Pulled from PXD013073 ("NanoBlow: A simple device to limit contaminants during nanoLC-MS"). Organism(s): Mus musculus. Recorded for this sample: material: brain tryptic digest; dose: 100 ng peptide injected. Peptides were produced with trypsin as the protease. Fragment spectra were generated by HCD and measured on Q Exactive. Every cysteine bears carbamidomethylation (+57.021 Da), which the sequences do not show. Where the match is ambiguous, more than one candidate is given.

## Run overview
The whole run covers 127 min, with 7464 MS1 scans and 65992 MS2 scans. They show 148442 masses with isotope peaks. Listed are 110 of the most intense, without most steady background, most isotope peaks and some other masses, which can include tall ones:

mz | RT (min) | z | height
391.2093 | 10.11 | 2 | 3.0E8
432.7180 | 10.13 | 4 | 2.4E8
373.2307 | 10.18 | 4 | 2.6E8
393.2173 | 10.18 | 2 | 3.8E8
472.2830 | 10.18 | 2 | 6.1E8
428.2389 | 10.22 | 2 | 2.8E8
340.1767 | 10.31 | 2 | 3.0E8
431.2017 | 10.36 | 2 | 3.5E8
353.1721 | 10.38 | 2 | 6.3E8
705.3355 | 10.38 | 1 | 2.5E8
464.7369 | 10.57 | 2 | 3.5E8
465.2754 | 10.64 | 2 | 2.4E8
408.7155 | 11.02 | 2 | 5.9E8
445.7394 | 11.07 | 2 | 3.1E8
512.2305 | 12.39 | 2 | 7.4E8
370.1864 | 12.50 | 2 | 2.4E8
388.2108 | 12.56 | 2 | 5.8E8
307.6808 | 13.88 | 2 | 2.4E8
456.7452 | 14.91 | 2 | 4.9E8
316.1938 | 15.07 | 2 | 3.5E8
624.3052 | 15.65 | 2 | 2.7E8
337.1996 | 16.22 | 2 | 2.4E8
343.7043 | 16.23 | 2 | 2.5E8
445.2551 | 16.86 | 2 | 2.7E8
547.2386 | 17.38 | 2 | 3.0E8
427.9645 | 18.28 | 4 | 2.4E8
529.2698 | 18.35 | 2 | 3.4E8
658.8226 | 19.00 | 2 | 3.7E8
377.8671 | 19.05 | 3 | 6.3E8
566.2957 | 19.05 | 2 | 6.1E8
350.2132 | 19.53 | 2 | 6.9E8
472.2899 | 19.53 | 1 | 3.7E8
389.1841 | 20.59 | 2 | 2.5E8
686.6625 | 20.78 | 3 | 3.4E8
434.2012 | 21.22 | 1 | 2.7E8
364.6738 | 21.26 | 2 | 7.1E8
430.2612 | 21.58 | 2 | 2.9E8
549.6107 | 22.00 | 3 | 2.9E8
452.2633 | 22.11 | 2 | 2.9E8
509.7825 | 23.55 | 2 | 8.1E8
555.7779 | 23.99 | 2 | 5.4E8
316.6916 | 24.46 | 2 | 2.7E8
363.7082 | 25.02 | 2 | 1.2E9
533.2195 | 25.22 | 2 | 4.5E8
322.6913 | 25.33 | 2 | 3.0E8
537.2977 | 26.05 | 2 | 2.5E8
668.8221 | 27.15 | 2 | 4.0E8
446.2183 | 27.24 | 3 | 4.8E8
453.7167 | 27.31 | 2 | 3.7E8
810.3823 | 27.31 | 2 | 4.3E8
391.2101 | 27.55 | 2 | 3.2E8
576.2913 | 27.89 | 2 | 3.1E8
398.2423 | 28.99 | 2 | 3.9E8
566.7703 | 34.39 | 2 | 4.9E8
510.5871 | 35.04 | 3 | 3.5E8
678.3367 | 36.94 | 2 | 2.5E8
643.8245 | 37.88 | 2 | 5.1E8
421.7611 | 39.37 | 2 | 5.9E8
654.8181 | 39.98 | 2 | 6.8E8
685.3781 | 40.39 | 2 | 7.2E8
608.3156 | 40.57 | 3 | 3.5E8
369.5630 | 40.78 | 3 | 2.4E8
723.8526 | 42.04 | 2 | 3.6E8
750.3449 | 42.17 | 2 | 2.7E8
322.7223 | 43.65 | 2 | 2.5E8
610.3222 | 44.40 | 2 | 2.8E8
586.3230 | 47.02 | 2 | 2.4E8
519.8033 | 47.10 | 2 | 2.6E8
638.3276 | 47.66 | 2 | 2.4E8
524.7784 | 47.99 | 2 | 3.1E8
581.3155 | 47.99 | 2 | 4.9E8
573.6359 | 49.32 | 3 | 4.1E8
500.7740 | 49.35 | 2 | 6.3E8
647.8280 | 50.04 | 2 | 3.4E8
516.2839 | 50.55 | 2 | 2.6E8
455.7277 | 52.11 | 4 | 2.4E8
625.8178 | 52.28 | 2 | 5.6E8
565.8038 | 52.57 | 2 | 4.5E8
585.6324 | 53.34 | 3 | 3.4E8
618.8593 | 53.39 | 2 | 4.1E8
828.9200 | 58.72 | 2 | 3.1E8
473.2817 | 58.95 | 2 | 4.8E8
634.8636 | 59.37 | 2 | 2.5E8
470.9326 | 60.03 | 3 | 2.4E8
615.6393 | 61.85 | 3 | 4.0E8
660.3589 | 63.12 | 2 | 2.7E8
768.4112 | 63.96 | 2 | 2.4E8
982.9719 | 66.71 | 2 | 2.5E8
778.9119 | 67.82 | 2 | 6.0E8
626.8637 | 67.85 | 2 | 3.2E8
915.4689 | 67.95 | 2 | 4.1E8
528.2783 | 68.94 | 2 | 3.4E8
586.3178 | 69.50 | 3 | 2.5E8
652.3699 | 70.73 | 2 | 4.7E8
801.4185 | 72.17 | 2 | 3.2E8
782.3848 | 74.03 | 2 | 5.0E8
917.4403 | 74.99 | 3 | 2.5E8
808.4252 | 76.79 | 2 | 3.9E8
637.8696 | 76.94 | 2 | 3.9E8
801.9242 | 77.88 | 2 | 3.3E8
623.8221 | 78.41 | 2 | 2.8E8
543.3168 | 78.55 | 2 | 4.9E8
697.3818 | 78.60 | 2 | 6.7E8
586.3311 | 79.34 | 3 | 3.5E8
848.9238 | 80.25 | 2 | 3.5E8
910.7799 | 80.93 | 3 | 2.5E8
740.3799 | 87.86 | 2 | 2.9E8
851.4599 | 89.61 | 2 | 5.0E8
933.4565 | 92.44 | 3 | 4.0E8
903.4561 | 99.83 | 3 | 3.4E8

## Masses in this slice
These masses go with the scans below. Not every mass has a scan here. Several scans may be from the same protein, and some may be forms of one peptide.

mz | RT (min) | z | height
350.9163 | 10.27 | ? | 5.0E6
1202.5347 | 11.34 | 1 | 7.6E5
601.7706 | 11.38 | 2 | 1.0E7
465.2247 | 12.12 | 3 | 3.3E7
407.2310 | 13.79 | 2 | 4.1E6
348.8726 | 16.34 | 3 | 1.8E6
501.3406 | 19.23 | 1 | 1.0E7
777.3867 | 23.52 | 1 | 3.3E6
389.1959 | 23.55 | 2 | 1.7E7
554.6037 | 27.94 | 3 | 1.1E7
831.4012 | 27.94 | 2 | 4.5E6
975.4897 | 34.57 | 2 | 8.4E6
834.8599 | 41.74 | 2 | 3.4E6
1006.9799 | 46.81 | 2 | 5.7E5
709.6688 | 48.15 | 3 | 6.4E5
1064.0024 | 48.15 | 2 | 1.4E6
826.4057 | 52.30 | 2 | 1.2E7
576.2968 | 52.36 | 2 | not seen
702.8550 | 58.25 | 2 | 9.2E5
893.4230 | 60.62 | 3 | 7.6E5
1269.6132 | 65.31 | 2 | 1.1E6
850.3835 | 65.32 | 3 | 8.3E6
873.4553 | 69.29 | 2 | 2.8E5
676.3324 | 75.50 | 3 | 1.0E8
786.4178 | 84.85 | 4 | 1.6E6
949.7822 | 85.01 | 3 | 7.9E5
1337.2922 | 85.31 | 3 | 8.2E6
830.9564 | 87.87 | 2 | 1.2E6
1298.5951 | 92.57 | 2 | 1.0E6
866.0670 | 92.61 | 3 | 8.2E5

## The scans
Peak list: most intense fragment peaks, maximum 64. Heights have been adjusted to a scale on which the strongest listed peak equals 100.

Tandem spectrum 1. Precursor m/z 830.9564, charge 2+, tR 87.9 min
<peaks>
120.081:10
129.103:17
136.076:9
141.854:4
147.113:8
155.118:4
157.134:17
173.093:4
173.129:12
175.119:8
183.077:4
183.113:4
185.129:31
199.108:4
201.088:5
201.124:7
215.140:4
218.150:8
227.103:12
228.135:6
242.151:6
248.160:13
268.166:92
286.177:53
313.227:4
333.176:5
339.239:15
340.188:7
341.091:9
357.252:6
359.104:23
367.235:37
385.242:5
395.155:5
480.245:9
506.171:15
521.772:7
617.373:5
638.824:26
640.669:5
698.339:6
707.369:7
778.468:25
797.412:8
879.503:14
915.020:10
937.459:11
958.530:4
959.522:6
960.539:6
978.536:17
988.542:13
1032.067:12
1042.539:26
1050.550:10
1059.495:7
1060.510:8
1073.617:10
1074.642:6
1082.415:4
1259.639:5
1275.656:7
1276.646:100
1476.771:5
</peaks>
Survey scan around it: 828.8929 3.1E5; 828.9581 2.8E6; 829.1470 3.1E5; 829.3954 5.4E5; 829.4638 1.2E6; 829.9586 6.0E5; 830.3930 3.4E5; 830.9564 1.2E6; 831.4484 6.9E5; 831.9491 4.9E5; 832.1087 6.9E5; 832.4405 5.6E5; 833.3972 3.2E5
Assignments:
y1 +K: 147.11
y2 +A: 218.15
y3 +D: 333.18
y4 +F: 480.25
y6 +QV: 707.37
y8 +TQ(deam): 937.46
y9 +L: 1050.55
y11 +PE: 1276.65
y11++: 638.82
y13 +TV: 1476.77
b2 +AL: 185.13
b3 +T: 286.18
b4 +V: 385.24
y1-H2O: 129.10
y2-NH3: 201.12
b3-H2O: 268.17
b4-H2O: 367.24
a2: 157.13
a4: 357.25
internal PE-CO: 199.11
internal LT: 215.14
internal PE: 227.10
internal QV: 228.14
internal PEL: 340.19
internal PELTQ(deam)Q: 698.34
immonium F: 120.08
Proposed peptide: ALTVPELTQ(deam)QVFDAK
Certainty: highly likely, 90%
Also possible: ALTVPELTQQ(deam)VFDAK - less likely, 5%
From: Tubulin beta-5 chain (Tubb5, P99024)

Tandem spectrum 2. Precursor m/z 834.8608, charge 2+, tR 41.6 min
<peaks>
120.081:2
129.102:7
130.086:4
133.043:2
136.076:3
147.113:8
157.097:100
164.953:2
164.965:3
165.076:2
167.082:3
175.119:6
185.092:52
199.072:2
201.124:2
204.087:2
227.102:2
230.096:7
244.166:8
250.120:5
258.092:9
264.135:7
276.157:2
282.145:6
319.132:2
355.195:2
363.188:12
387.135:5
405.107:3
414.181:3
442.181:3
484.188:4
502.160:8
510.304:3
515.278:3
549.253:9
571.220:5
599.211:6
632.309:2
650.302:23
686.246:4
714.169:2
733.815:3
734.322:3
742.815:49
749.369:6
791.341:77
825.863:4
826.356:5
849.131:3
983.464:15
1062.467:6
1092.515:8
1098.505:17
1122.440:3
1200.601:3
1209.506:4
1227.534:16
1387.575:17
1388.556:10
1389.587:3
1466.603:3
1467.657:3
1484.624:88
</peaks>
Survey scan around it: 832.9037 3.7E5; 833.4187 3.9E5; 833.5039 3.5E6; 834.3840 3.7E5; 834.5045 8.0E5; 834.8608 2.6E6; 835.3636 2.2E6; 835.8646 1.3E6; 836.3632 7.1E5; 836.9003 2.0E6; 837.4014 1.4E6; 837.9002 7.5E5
Assignments:
y1 +K: 147.11
y2 +E: 276.16
y3 +S: 363.19
y5 +GE: 549.25
y6 +T: 650.30
y7 +V: 749.37
y9 +FS: 983.46
y10 +D: 1098.51
y11 +E: 1227.53
y12 +C: 1387.58
y13 +P: 1484.62
y13++: 742.82
y14++ +P: 791.34
b2 +SP: 185.09
b3 +P: 282.15
b4 +C: 442.18
b5 +E: 571.22
b6 +D: 686.25
y1-H2O: 129.10
y1-NH3: 130.09
y13-H2O: 1466.60
y13-H2O++: 733.82
b2-H2O: 167.08
b3-H2O: 264.14
a2: 157.10
a4: 414.18
internal VT: 201.12
internal PC-CO: 230.10
internal PC: 258.09
internal PCE: 387.14
internal CED: 405.11
internal PPCE: 484.19
internal PCED: 502.16
internal PPCED: 599.21
immonium F: 120.08
immonium C(cam): 133.04
y13-H2O++ M+1: 734.32
Proposed peptide: SPPCEDFSVTGESEK
Certainty: almost certain, 99%
Also possible: nothing close
From: Microtubule-associated protein 1A (Map1a, Q9QYR6)

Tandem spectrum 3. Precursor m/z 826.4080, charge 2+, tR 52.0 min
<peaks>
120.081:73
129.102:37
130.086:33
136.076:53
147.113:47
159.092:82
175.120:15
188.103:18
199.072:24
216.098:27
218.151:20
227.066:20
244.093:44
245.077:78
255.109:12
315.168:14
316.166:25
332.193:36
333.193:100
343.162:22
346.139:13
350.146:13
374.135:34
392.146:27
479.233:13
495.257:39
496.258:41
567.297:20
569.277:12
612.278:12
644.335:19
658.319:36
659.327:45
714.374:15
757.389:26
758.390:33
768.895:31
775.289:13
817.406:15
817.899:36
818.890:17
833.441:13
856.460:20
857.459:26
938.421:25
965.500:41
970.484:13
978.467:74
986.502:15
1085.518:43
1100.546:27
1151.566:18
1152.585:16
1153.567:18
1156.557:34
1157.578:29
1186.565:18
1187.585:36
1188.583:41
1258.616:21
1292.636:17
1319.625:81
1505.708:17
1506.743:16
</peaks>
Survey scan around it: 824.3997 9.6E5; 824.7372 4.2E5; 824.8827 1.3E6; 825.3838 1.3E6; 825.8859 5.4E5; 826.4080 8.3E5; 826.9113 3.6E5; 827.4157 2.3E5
Assignments:
y1 +K: 147.11
y2 +W: 333.19
y3 +Y: 496.26
y4 +A: 567.30
y7 +QQD: 938.42
y9 +TL: 1152.59
y12++ +RDI: 768.90
b6: 714.37
b8 +QQ: 970.48
b9 +D: 1085.52
b10 +A: 1156.56
b11 +Y: 1319.63
b12 +W: 1505.71
y1-H2O: 129.10
y1-NH3: 130.09
y2-NH3: 316.17
y3-NH3: 479.23
b2-NH3: 255.11
prec-H2O++: 817.41
prec-NH3++: 817.90
immonium Y: 136.08
immonium W: 159.09
Proposed peptide: DRDITLQQDAYWK
Certainty: almost certain, 99%
Also possible: nothing close
From: Microtubule-associated protein 1A (Map1a, Q9QYR6)
Apparently also in the isolation window: EDFASNEVVYYNAK [z=2] - y2 218.15, b2 245.08, y3 332.19, b3 392.15, y4 495.26, y5 658.32, y6 757.39, y7 856.46

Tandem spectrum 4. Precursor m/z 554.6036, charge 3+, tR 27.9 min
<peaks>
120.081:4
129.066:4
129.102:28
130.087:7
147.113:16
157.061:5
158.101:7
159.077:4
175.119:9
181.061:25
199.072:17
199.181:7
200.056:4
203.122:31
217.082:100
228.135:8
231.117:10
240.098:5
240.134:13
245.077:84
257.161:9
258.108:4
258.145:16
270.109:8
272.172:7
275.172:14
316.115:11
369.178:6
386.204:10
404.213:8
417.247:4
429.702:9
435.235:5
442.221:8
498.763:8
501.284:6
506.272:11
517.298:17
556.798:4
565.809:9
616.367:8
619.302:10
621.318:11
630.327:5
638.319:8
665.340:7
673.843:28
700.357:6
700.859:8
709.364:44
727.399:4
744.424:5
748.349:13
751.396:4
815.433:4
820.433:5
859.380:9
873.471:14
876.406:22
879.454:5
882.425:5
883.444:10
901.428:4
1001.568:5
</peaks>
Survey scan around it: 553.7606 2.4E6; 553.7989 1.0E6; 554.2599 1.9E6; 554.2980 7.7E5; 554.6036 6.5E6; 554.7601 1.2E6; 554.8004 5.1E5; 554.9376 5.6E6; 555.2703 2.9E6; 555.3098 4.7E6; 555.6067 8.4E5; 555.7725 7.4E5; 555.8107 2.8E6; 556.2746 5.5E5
Assignments:
y1 +K: 147.11
y2 +Q: 275.17
y3 +E: 404.21
y4 +L: 517.30
y5 +V: 616.37
y6 +Q: 744.42
y7 +E: 873.47
y8 +K: 1001.57
y8++: 501.28
y9++ +E: 565.81
y10++ +E: 630.33
y11++ +S: 673.84
y12++ +A: 709.36
b2 +DE: 245.08
b3 +A: 316.12
y1-H2O: 129.10
y1-NH3: 130.09
y2-H2O: 257.16
y2-NH3: 258.15
y3-H2O: 386.20
y6-NH3: 727.40
y9-H2O++: 556.80
y10-H2O++: 621.32
y12-H2O++: 700.36
y12-NH3++: 700.86
a2: 217.08
internal AS: 159.08
internal QV: 228.14
internal EQ-H2O: 240.10
internal EQ: 258.11
Proposed peptide: DEASEEKEQVLEQK
Certainty: almost certain, 99%
Also possible: nothing close
From: Microtubule-associated protein 1A (Map1a, Q9QYR6)
Apparently also in the isolation window: MVQESDLER [z=2] - y1 175.12, b2 231.12, y3 417.25, y5 619.30, y6 748.35, y7 876.41

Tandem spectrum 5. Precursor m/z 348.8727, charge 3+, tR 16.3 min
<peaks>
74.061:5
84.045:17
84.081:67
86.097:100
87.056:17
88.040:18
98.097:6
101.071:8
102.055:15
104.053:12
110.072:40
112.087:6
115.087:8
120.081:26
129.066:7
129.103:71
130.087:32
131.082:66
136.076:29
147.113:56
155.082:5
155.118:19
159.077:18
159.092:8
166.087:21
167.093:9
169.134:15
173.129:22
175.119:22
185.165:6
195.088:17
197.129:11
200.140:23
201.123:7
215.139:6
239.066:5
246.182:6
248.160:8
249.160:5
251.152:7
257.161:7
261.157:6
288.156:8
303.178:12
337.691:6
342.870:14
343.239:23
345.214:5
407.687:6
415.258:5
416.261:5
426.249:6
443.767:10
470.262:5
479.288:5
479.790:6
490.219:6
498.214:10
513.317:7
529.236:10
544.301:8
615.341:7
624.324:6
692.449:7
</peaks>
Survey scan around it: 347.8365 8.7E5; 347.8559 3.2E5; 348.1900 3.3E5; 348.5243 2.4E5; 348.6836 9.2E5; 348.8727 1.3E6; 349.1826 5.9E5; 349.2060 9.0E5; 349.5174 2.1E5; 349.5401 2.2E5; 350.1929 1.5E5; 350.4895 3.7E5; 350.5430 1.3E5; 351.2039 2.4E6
Assignments:
y1 +K: 147.11
y1++: 74.06
y2 +V: 246.18
y3 +P: 343.24
y6 +HLV: 692.45
y7++ +H: 415.26
y8++ +G: 443.77
y9++ +A: 479.29
b2 +SA: 159.08
b5 +GHH: 490.22
y1-H2O: 129.10
y1-NH3: 130.09
a2: 131.08
prec-H2O+++: 342.87
immonium K-NH3: 84.08
immonium L/I: 86.10
immonium H: 110.07
y9++ M+1: 479.79
Proposed peptide: SAGHHLVPVK
Certainty: almost certain, 99%
Also possible: nothing close
From: Xaa-Pro aminopeptidase 1 (Xpnpep1, Q6P1B1)

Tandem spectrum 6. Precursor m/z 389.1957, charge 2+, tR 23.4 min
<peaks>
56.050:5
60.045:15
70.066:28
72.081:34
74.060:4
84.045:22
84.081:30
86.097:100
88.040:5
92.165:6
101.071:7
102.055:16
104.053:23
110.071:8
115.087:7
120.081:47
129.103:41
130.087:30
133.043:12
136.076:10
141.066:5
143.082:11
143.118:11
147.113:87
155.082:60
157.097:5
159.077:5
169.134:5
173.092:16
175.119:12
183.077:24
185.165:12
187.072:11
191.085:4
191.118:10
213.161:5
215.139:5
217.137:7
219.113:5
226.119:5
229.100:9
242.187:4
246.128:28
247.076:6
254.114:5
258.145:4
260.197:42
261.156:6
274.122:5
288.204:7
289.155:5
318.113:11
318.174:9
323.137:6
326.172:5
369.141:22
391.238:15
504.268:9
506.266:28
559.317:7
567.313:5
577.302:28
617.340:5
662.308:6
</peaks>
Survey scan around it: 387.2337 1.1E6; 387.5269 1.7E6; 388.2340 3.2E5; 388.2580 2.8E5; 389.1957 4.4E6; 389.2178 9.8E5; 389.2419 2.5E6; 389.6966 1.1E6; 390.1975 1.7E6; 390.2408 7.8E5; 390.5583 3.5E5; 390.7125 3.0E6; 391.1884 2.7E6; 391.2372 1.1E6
Assignments:
y1 +K: 147.11
y2 +L: 260.20
y3 +M: 391.24
y4 +D: 506.27
y5 +A: 577.30
y5++: 289.16
y1-H2O: 129.10
y1-NH3: 130.09
y2-H2O: 242.19
b2-H2O: 183.08
b3-H2O: 254.11
b4-H2O: 369.14
a1: 102.06
a2: 173.09
internal AA-CO: 115.09
internal AA: 143.08
internal AD-CO: 159.08
internal AD: 187.07
internal DM: 247.08
internal ADM: 318.11
immonium E-H2O: 84.05
immonium K-NH3: 84.08
immonium L/I: 86.10
immonium D: 88.04
immonium M: 104.05
Proposed peptide: EAADMLK
Certainty: almost certain, 99%
Also possible: nothing close
From: Dynamin-1-like protein (Dnm1l, Q8K1M6)

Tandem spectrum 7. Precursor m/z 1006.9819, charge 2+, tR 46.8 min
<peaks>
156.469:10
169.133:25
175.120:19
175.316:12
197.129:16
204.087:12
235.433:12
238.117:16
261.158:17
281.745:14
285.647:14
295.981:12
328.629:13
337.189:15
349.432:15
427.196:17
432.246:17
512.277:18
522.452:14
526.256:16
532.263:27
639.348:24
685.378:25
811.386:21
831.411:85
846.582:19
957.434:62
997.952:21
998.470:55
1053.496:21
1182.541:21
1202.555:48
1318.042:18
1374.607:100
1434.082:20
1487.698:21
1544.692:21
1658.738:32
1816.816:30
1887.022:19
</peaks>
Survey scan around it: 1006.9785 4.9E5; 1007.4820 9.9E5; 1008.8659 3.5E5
Assignments:
y1 +R: 175.12
y4 +GNW: 532.26
y7 +PTT: 831.41
y11: 1202.56
y13 +GD: 1374.61
y14 +I: 1487.70
y15 +G: 1544.69
y17 +GG: 1658.74
y19 +SA: 1816.82
y20++ +P: 957.43
b2 +VP: 197.13
b7: 526.26
b8 +I: 639.35
b10 +GD: 811.39
b13 +GGQ: 1053.50
b14 +E: 1182.54
b4-H2O: 337.19
a2: 169.13
prec-H2O++: 997.95
prec-NH3++: 998.47
internal PSAGGG: 427.20
Proposed peptide: VPSAGGGIGDGGQEPTTGNWR
Certainty: almost certain, 99%
Also possible: nothing close
From: Dynamin-1-like protein (Dnm1l, Q8K1M6)

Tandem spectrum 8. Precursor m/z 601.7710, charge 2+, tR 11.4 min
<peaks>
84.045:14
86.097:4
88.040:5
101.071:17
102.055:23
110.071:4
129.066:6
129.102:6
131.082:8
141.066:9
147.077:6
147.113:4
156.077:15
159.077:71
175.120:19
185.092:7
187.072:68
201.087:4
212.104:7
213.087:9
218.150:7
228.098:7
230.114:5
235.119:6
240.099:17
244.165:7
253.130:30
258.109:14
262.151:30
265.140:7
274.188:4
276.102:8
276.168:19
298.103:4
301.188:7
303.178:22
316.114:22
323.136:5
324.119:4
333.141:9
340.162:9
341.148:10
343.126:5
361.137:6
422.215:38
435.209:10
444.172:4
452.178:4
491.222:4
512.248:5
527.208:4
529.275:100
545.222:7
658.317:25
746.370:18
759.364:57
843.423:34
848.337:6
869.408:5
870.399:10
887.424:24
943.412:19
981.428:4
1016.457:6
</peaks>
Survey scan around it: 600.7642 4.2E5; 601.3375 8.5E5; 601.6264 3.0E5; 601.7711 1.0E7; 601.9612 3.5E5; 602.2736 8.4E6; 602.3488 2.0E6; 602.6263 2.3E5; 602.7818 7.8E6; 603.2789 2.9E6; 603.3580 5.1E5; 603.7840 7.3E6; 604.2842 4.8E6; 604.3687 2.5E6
Assignments:
y1 +R: 175.12
y2 +Q: 303.18
y4 +PE: 529.28
y5 +E: 658.32
y6 +T: 759.36
y7 +Q: 887.42
y8 +E: 1016.46
b2 +DA: 187.07
b3 +E: 316.11
b4 +Q: 444.17
b5 +T: 545.22
y4-NH3: 512.25
y7-H2O: 869.41
y7-NH3: 870.40
y7-H2O++: 435.21
b3-H2O: 298.10
b5-H2O: 527.21
a1: 88.04
a2: 159.08
internal AE: 201.09
internal QT-H2O: 212.10
internal QT: 230.11
internal EQ-H2O: 240.10
internal EQ: 258.11
immonium E-H2O: 84.05
immonium Q: 101.07
immonium E: 102.06
Proposed peptide: DAEQTEPEQR
Certainty: almost certain, 99%
Also possible: nothing close
From: Microtubule-associated protein 1A (Map1a, Q9QYR6)

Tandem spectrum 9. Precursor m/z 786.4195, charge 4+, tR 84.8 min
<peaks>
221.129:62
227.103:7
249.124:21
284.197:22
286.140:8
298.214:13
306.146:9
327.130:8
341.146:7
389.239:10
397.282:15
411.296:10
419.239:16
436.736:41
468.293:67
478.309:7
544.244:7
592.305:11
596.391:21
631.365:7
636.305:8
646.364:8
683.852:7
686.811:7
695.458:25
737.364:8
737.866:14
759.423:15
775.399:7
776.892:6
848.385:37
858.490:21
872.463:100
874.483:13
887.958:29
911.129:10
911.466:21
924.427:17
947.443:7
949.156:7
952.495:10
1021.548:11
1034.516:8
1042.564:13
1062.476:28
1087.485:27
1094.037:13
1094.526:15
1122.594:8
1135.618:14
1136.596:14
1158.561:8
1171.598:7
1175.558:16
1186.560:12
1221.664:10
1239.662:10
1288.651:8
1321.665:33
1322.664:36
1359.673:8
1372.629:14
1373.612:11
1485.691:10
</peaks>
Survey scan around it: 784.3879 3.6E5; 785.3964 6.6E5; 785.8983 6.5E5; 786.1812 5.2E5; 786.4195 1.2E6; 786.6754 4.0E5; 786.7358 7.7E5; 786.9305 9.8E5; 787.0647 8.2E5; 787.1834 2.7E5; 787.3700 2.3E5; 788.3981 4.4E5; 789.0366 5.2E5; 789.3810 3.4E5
Assignments:
y4: 468.29
y5 +K: 596.39
y6 +V: 695.46
y8++ +FI: 478.31
y15++: 887.96
y15+++: 592.31
y23+++: 911.13
b3 +IAI: 298.21
b4 +L: 411.30
b11: 1239.66
b19++: 1094.04
y22-H2O++: 1288.65
b9-H2O: 1021.55
b10-H2O: 1122.59
b11-H2O: 1221.66
b20-H2O++: 1158.56
y23+++ M+1: 911.47
Proposed peptide: IAILHENFTTVKPEDAYEDFIVKPPVR via the M+1 peak
Certainty: about even, 55%
Also possible: nothing close
From: Cytoplasmic dynein 1 light intermediate chain 2 (Dync1li2, Q6PDL0), if the peptide is right

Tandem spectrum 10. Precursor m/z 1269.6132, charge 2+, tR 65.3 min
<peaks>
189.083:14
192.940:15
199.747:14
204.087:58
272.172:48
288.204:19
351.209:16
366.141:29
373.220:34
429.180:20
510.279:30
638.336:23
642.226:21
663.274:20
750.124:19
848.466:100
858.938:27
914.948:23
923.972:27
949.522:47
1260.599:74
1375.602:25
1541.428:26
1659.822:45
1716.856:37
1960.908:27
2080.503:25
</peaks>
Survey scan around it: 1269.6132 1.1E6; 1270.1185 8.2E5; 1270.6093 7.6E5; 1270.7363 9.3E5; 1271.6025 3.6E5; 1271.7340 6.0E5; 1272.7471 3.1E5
Assignments:
y2 +PR: 272.17
y3 +T: 373.22
y4 +H: 510.28
y5 +Q: 638.34
y7 +PL: 848.47
y8 +T: 949.52
y15: 1716.86
y15++: 858.94
y16-NH3++: 914.95
prec-H2O++: 1260.60
Proposed peptide: ESTFLDEGPNEQEITPLQHTPR
Certainty: highly likely, 90%
Also possible: nothing close
From: Microtubule-associated protein 1A (Map1a, Q9QYR6)

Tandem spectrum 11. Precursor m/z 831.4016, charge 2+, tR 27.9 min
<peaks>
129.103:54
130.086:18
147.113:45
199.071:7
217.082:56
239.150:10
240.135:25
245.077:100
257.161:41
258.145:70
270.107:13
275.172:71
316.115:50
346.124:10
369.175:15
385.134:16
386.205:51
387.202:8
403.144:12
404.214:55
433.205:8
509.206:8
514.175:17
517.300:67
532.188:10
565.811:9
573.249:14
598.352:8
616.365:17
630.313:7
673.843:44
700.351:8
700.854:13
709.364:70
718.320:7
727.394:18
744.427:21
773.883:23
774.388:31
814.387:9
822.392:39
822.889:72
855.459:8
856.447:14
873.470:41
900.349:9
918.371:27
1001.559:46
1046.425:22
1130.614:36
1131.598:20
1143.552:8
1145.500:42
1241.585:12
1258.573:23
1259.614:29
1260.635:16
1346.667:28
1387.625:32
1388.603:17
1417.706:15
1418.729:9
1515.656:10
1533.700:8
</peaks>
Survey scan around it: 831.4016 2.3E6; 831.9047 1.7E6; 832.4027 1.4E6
The same neutral mass as scan 4, in a different charge state and at about the same time. Shared peaks include scan 4's y4, y5, y6, y7, y8, y9++, y11++ and y12++.
Assignments:
y1 +K: 147.11
y2 +Q: 275.17
y3 +E: 404.21
y4 +L: 517.30
y5 +V: 616.37
y6 +Q: 744.43
y7 +E: 873.47
y8 +K: 1001.56
y9 +E: 1130.61
y9++: 565.81
y11 +SE: 1346.67
y11++: 673.84
y12 +A: 1417.71
y12++: 709.36
y13++ +E: 773.88
b2 +DE: 245.08
b3 +A: 316.12
b4 +S: 403.14
b5 +E: 532.19
b8 +EKE: 918.37
b9 +Q: 1046.43
b10 +V: 1145.50
b10++: 573.25
b11 +L: 1258.57
b12 +E: 1387.63
y1-H2O: 129.10
y1-NH3: 130.09
y2-H2O: 257.16
y2-NH3: 258.15
y3-H2O: 386.21
y5-H2O: 598.35
y6-NH3: 727.39
y7-H2O: 855.46
y7-NH3: 856.45
y12-H2O++: 700.35
y12-NH3++: 700.85
b4-H2O: 385.13
b5-H2O: 514.18
b8-H2O: 900.35
a2: 217.08
prec-H2O++: 822.39
prec-NH3++: 822.89
internal SEE: 346.12
y13++ M+1: 774.39
Proposed peptide: DEASEEKEQVLEQK
Certainty: almost certain, 99%
Also possible: nothing close
From: Microtubule-associated protein 1A (Map1a, Q9QYR6)

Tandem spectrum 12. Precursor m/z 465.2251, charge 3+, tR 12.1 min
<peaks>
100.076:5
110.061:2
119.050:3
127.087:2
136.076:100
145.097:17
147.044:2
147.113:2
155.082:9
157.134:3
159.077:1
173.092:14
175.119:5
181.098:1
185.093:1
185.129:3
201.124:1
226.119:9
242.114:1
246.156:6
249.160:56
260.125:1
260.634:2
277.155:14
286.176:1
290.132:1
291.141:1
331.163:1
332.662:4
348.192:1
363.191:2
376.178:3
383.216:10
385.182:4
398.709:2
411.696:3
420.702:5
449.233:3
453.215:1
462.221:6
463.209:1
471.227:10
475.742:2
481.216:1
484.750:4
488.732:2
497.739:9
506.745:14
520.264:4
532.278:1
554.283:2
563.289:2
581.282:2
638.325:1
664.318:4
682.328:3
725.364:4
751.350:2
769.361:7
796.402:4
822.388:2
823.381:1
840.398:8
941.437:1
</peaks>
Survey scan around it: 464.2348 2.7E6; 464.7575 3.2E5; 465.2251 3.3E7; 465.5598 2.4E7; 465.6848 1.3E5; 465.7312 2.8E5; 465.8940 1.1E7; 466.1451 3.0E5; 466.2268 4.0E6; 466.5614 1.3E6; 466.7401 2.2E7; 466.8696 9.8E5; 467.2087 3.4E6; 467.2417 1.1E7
Assignments: none made
Proposed peptide: not identified

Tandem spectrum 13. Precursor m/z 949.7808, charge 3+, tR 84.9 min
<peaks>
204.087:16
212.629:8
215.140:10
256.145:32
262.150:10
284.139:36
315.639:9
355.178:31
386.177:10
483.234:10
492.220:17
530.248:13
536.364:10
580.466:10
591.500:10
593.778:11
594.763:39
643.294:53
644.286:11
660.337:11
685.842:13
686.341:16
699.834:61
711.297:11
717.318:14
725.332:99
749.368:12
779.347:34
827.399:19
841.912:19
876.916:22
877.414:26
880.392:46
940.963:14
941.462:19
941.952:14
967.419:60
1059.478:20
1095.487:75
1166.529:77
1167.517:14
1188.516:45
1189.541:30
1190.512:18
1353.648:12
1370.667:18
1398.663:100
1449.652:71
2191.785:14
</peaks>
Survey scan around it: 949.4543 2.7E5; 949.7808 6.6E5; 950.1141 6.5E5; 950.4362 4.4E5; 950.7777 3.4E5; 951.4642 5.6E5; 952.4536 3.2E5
Assignments:
y2 +SR: 262.15
y7: 779.35
y8 +T: 880.39
y9 +S: 967.42
y10 +Q: 1095.49
y11 +A: 1166.53
y13 +PW: 1449.65
y13++: 725.33
b8: 1059.48
b8++: 530.25
b9 +E: 1188.52
b9++: 594.76
b10++ +P: 643.29
b11 +L: 1398.66
b11++: 699.83
b14++ +PWA: 876.92
b15++ +Q: 940.96
a11: 1370.67
internal LT: 215.14
internal PW-CO: 256.15
internal PW: 284.14
internal PWA: 355.18
internal PWAQ: 483.23
b14++ M+1: 877.41
b15++ M+1: 941.46
Proposed peptide: CILTWHHQ(-nh3)EPLPWAQSTGNQMSSR
Certainty: less likely, 35%
Also possible: nothing close
From: Gephyrin (Gphn, Q8BUV3), if the peptide is right

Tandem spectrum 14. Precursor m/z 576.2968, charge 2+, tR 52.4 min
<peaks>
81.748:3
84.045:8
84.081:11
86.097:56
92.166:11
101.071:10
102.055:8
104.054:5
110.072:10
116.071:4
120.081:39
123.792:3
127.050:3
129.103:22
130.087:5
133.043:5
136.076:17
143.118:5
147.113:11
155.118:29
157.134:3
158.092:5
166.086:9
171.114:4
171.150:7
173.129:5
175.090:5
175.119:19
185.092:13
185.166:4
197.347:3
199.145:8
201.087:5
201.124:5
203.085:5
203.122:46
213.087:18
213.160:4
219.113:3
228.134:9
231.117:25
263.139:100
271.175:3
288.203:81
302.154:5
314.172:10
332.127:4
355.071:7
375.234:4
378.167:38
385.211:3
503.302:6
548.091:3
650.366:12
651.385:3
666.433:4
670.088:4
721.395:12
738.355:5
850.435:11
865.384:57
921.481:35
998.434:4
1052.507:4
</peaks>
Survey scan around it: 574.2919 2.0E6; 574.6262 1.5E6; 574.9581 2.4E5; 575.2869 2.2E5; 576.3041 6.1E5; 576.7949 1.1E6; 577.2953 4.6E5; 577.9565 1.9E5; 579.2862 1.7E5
Assignments:
y1 +R: 175.12
y2 +L: 288.20
y3 +S: 375.23
y4 +Q: 503.30
y5 +F: 650.37
y6 +A: 721.40
y7 +E: 850.44
y8 +A: 921.48
y9 +M: 1052.51
b2 +VM: 231.12
b3 +A: 302.15
y1-NH3: 158.09
y2-NH3: 271.18
a2: 203.12
internal SL-CO: 173.13
internal MA-CO: 175.09
internal AE: 201.09
internal SL: 201.12
internal MA: 203.09
internal AF: 219.11
internal MAE: 332.13
immonium E-H2O: 84.05
immonium L/I: 86.10
immonium Q: 101.07
immonium E: 102.06
immonium M: 104.05
immonium F: 120.08
Proposed peptide: VMAEAFQSLR
Certainty: almost certain, 99%
Also possible: nothing close
From: Glutamate receptor 1 (Gria1, P23818)

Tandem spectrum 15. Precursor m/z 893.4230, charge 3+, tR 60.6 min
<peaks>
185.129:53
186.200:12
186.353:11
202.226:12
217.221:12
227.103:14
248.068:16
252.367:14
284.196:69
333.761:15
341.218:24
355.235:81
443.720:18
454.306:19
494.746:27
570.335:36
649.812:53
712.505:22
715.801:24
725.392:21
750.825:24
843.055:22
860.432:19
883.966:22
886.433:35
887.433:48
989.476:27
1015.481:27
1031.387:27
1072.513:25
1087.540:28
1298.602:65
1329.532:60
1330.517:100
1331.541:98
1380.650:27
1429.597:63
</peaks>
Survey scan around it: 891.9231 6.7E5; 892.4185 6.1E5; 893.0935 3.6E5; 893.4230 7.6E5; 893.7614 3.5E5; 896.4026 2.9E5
Assignments:
y8: 886.43
y8++: 443.72
y9 +W: 1072.51
y11 +PE: 1298.60
y11++: 649.81
b8++: 494.75
b9 +V: 1087.54
y8 M+1: 887.43
Proposed peptide: KLSECLQEVYEPEWPGRDEANK via the M+1 peak
Certainty: about even, 40%
Also possible: KLSECLQ(deam)EVYEPEWPGRDEANK - less likely, 15%
From: Myc box-dependent-interacting protein 1 (Bin1, O08539), if the peptide is right

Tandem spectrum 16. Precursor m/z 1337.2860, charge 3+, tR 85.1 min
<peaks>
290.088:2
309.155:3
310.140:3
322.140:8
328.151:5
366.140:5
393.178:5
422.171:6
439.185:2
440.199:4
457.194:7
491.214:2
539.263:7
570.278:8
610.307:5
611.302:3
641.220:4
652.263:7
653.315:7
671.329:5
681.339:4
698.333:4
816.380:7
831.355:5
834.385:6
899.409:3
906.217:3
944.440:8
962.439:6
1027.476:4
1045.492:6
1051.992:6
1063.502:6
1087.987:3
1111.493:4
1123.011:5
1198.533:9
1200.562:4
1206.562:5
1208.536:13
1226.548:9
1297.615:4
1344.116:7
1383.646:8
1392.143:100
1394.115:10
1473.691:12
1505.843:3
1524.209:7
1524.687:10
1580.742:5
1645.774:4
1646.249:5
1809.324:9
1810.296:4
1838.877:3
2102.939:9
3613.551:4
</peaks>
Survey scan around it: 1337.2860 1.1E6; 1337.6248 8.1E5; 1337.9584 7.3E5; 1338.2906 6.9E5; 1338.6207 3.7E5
Assignments:
y3 +CDK: 422.17
y5 +TE: 652.26
y10: 1111.49
y11 +S: 1198.53
y12 +V: 1297.62
y19: 2102.94
y19++: 1051.99
y21++ +AA: 1123.01
y26++: 1392.14
y27++ +Y: 1473.69
y28++ +T: 1524.21
y29++ +L: 1580.74
b3 +TYG: 322.14
b4 +A: 393.18
b9: 962.44
b10 +T: 1063.50
b11 +Y: 1226.55
y26-NH3++: 1383.65
b8-H2O: 831.36
b9-H2O: 944.44
b10-H2O: 1045.49
b11-H2O: 1208.54
internal PPN: 309.16
internal PET-H2O: 310.14
internal PET: 328.15
internal PPNM: 440.20
internal PETE: 457.19
internal PPNMV: 539.26
internal PETEL: 570.28
internal PPNMVA: 610.31
internal PETELT: 671.33
Proposed peptide: TYGAPETELTYPPNMVAAPLAEEEHVSSATSITECDK via the M+1 peak
Certainty: highly likely, 85%
Also possible: nothing close
From: Microtubule-associated protein 1A (Map1a, Q9QYR6)

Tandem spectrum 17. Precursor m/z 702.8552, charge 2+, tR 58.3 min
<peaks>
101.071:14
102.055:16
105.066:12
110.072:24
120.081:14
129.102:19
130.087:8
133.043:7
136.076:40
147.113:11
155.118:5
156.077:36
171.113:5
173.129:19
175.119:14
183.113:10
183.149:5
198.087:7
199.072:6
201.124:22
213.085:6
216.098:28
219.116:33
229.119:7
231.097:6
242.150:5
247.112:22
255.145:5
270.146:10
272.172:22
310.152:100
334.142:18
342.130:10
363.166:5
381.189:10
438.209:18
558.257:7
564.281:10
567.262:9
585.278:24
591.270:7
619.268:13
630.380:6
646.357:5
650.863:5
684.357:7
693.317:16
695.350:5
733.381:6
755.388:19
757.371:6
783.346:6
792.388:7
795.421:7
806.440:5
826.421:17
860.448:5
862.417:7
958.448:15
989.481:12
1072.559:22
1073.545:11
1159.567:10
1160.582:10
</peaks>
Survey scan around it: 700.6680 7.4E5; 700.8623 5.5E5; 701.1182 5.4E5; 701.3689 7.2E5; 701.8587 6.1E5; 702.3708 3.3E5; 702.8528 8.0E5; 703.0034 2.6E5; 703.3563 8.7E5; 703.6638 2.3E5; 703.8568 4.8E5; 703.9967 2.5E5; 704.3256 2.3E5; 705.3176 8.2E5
Assignments:
y1 +H: 156.08
y3 +PG: 310.15
y4 +A: 381.19
y5 +G: 438.21
y6 +F: 585.28
y7 +V: 684.36
y8 +A: 755.39
y9 +A: 826.42
y10 +Y: 989.48
b2 +LS: 201.12
b2-H2O: 183.11
b3-H2O: 270.15
a2: 173.13
internal AV: 171.11
internal SQ-H2O: 198.09
internal SQ: 216.10
internal AAV: 242.15
internal QYA: 363.17
immonium Q: 101.07
immonium H: 110.07
immonium F: 120.08
immonium Y: 136.08
Proposed peptide: LSSQYAAVFGAPGH
Certainty: almost certain, 99%
Also possible: nothing close
From: Microtubule-associated protein 1A (Map1a, Q9QYR6)

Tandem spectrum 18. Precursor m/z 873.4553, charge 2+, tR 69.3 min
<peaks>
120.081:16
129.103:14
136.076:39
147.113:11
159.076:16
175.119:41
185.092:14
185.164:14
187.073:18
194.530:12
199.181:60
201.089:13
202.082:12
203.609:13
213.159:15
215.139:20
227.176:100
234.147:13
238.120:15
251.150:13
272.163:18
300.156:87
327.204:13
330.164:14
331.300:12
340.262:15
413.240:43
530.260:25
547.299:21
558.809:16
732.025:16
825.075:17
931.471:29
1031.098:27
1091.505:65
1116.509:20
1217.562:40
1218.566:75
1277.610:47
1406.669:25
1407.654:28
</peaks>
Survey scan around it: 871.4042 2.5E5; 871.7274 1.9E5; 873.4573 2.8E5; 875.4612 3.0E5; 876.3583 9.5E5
Assignments:
y1 +R: 175.12
y4 +SWV: 547.30
y7 +QQQ: 931.47
y8 +C: 1091.51
y10 +SV: 1277.61
b2 +IL: 227.18
b3 +L: 340.26
a2: 199.18
internal LES: 330.16
Proposed peptide: ILLESVCQQQSWVR
Certainty: almost certain, 99%
Also possible: nothing close
From: RAS protein activator like 2 (Rasal2, E9PW37)

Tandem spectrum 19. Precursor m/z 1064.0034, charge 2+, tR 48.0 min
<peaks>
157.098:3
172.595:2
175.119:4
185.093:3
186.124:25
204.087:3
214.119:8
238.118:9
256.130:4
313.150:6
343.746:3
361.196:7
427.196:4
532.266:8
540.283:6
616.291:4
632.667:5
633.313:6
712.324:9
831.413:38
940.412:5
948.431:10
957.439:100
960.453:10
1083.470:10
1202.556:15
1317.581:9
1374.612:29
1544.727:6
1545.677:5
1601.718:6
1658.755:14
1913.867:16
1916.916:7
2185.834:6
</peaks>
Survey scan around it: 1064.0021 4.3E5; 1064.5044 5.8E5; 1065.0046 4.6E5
Relative to scan 7, the neutral mass is about 114.04 Da heavier. The peaks in common include that scan's y1, y4, y7, y11, y13, y17 and y20++. Shifted by that mass: that scan's y14 to 1601.72 (y16 here).
Assignments:
y1 +R: 175.12
y2 +W: 361.20
y4 +GN: 532.27
y5 +T: 633.31
y7 +PT: 831.41
y8 +E: 960.45
y11 +GGQ: 1202.56
y12 +D: 1317.58
y13 +G: 1374.61
y15 +GI: 1544.73
y16 +G: 1601.72
y17 +G: 1658.76
y20 +PSA: 1913.87
y20++: 957.44
b2 +NV: 214.12
y5-NH3: 616.29
y20-H2O++: 948.43
a2: 186.12
internal PS-CO: 157.10
internal PS: 185.09
internal PSA-H2O: 238.12
internal PSA: 256.13
internal PSAG: 313.15
internal PSAGGG: 427.20
Proposed peptide: NVPSAGGGIGDGGQEPTTGNWR
Certainty: almost certain, 99%
Also possible: nothing close
From: Dynamin-1-like protein (Dnm1l, Q8K1M6)

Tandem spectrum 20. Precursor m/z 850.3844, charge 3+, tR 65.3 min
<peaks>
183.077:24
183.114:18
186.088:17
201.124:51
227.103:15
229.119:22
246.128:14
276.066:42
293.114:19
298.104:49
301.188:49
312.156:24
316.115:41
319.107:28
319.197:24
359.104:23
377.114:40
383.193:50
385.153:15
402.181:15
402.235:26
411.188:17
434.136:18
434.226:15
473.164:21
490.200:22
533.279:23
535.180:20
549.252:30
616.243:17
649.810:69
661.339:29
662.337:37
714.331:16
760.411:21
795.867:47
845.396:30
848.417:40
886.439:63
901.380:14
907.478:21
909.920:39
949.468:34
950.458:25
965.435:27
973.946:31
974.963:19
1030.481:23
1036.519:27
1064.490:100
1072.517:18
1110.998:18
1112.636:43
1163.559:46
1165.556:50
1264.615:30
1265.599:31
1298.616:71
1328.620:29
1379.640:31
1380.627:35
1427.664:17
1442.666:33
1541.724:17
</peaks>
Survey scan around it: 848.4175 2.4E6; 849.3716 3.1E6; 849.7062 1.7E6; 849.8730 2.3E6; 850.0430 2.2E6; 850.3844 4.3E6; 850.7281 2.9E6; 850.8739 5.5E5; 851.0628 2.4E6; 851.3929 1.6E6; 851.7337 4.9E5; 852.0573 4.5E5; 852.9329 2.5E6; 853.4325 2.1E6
Assignments:
y8: 886.44
y9 +W: 1072.52
y11 +PE: 1298.62
y11++: 649.81
y12 +E: 1427.66
y12++: 714.33
y13++ +Y: 795.87
y14++ +V: 845.40
y15++ +E: 909.92
y16++ +Q: 973.95
y17++ +L: 1030.48
b2 +LS: 201.12
b4 +EC: 490.20
y16-NH3++: 965.44
b2-H2O: 183.11
b3-H2O: 312.16
internal DEA-H2O: 298.10
internal DEA: 316.12
internal SEC-H2O: 359.10
internal SEC: 377.11
internal CLQ: 402.18
Proposed peptide: LSECLQEVYEPEWPGRDEANK
Certainty: highly likely, 90%
Also possible: nothing close
From: Myc box-dependent-interacting protein 1 (Bin1, O08539)

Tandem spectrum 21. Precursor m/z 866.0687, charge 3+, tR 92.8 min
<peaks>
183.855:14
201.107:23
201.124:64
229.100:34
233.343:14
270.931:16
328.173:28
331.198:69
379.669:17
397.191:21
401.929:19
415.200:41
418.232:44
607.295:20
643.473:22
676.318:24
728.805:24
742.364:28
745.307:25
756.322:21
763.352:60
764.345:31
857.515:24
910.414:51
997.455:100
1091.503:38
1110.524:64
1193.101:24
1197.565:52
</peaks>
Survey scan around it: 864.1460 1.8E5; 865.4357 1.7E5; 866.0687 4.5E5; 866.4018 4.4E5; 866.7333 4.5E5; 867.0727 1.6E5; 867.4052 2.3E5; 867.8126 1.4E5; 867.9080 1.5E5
Assignments:
y3 +PSK: 331.20
y4 +S: 418.23
y6 +EE: 676.32
y7 +S: 763.35
y8 +F: 910.41
y9 +S: 997.46
y11 +SL: 1197.57
y20++: 1091.50
b3 +DLW: 415.20
b6 +PMV: 742.36
y4-NH3++: 201.11
b3-H2O: 397.19
a2: 201.12
internal PM: 229.10
internal PMV: 328.17
Proposed peptide: DLWPMVSPEDTQSLSFSEESPSK
Certainty: highly likely, 90%
Also possible: nothing close
From: Microtubule-associated protein 1A (Map1a, Q9QYR6)

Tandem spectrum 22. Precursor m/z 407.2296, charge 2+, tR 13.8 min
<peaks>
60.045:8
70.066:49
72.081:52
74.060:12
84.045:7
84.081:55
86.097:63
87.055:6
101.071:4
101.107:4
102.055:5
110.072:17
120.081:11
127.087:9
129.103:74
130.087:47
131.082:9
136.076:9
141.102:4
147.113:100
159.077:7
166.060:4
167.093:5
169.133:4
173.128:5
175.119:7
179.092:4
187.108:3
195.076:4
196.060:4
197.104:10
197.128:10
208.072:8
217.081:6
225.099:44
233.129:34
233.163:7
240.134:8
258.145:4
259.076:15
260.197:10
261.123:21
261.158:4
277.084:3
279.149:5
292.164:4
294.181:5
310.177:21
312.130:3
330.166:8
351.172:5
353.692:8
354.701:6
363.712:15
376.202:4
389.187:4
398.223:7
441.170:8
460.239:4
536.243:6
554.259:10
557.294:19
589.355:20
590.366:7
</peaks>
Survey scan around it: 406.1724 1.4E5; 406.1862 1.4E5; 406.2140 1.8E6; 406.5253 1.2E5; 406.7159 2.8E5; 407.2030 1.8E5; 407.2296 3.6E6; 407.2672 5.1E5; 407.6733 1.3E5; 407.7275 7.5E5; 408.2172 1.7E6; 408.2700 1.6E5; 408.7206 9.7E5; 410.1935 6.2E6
Assignments:
y1 +K: 147.11
y2 +L: 260.20
y5 +SEL: 589.36
y6++ +H: 363.71
b2 +SH: 225.10
b3 +S: 312.13
b4 +E: 441.17
b5 +L: 554.26
y1-H2O: 129.10
y1-NH3: 130.09
b5-H2O: 536.24
a1: 60.05
a2: 197.10
prec-H2O++: 398.22
internal SEL: 330.17
immonium E-H2O: 84.05
immonium K-NH3: 84.08
immonium L/I: 86.10
immonium K: 101.11
immonium E: 102.06
immonium H: 110.07
Proposed peptide: SHSELLK
Certainty: almost certain, 99%
Also possible: nothing close
From: Voltage-dependent calcium channel gamma-3 subunit (Cacng3, Q9JJV5)

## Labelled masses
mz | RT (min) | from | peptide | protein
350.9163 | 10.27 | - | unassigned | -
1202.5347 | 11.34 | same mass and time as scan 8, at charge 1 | DAEQTEPEQR | Map1a
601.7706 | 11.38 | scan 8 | DAEQTEPEQR | Map1a
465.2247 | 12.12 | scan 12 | unassigned | -
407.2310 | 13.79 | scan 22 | SHSELLK | Cacng3
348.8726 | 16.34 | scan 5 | SAGHHLVPVK | Xpnpep1
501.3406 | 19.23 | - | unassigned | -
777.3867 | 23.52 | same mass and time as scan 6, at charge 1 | EAADMLK | Dnm1l
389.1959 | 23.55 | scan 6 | EAADMLK | Dnm1l
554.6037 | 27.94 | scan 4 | DEASEEKEQVLEQK | Map1a
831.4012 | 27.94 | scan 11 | DEASEEKEQVLEQK | Map1a
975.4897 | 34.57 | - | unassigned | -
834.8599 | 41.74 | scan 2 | SPPCEDFSVTGESEK | Map1a
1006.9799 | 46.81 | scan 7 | VPSAGGGIGDGGQEPTTGNWR | Dnm1l
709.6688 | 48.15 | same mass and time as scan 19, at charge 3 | NVPSAGGGIGDGGQEPTTGNWR | Dnm1l
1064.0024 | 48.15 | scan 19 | NVPSAGGGIGDGGQEPTTGNWR | Dnm1l
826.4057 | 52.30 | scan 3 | DRDITLQQDAYWK | Map1a
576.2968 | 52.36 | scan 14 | VMAEAFQSLR | Gria1
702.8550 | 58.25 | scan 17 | LSSQYAAVFGAPGH | Map1a
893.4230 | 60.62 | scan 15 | KLSECLQEVYEPEWPGRDEANK via the M+1 peak (only a guess) | Bin1, if the peptide is right
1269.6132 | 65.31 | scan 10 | ESTFLDEGPNEQEITPLQHTPR | Map1a
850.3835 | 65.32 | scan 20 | LSECLQEVYEPEWPGRDEANK | Bin1
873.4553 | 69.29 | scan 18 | ILLESVCQQQSWVR | Rasal2
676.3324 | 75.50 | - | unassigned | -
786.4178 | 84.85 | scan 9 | IAILHENFTTVKPEDAYEDFIVKPPVR via the M+1 peak (uncertain) | Dync1li2, if the peptide is right
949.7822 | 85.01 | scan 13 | CILTWHHQ(-nh3)EPLPWAQSTGNQMSSR (only a guess) | Gphn, if the peptide is right
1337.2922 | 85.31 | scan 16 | TYGAPETELTYPPNMVAAPLAEEEHVSSATSITECDK via the M+1 peak | Map1a
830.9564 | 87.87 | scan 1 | ALTVPELTQ(deam)QVFDAK (site uncertain) | Tubb5
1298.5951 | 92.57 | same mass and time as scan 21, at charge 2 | DLWPMVSPEDTQSLSFSEESPSK | Map1a
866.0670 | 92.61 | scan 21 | DLWPMVSPEDTQSLSFSEESPSK | Map1a

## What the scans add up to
- Scans 2, 3, 4, 8, 10, 11, 16, 17 and 21: 8 peptides of Microtubule-associated protein 1A (Map1a, Q9QYR6). These scans cover residues 800-836, 908-922, 950-963, 1171-1193, 1513-1526, 1658-1670, 1698-1719 and 1916-1925 of its 2776 residues.
- Scans 6, 7 and 19: 3 peptides of Dynamin-1-like protein (Dnm1l, Q8K1M6). These scans cover residues 569-590 and 712-718 of its 736 residues.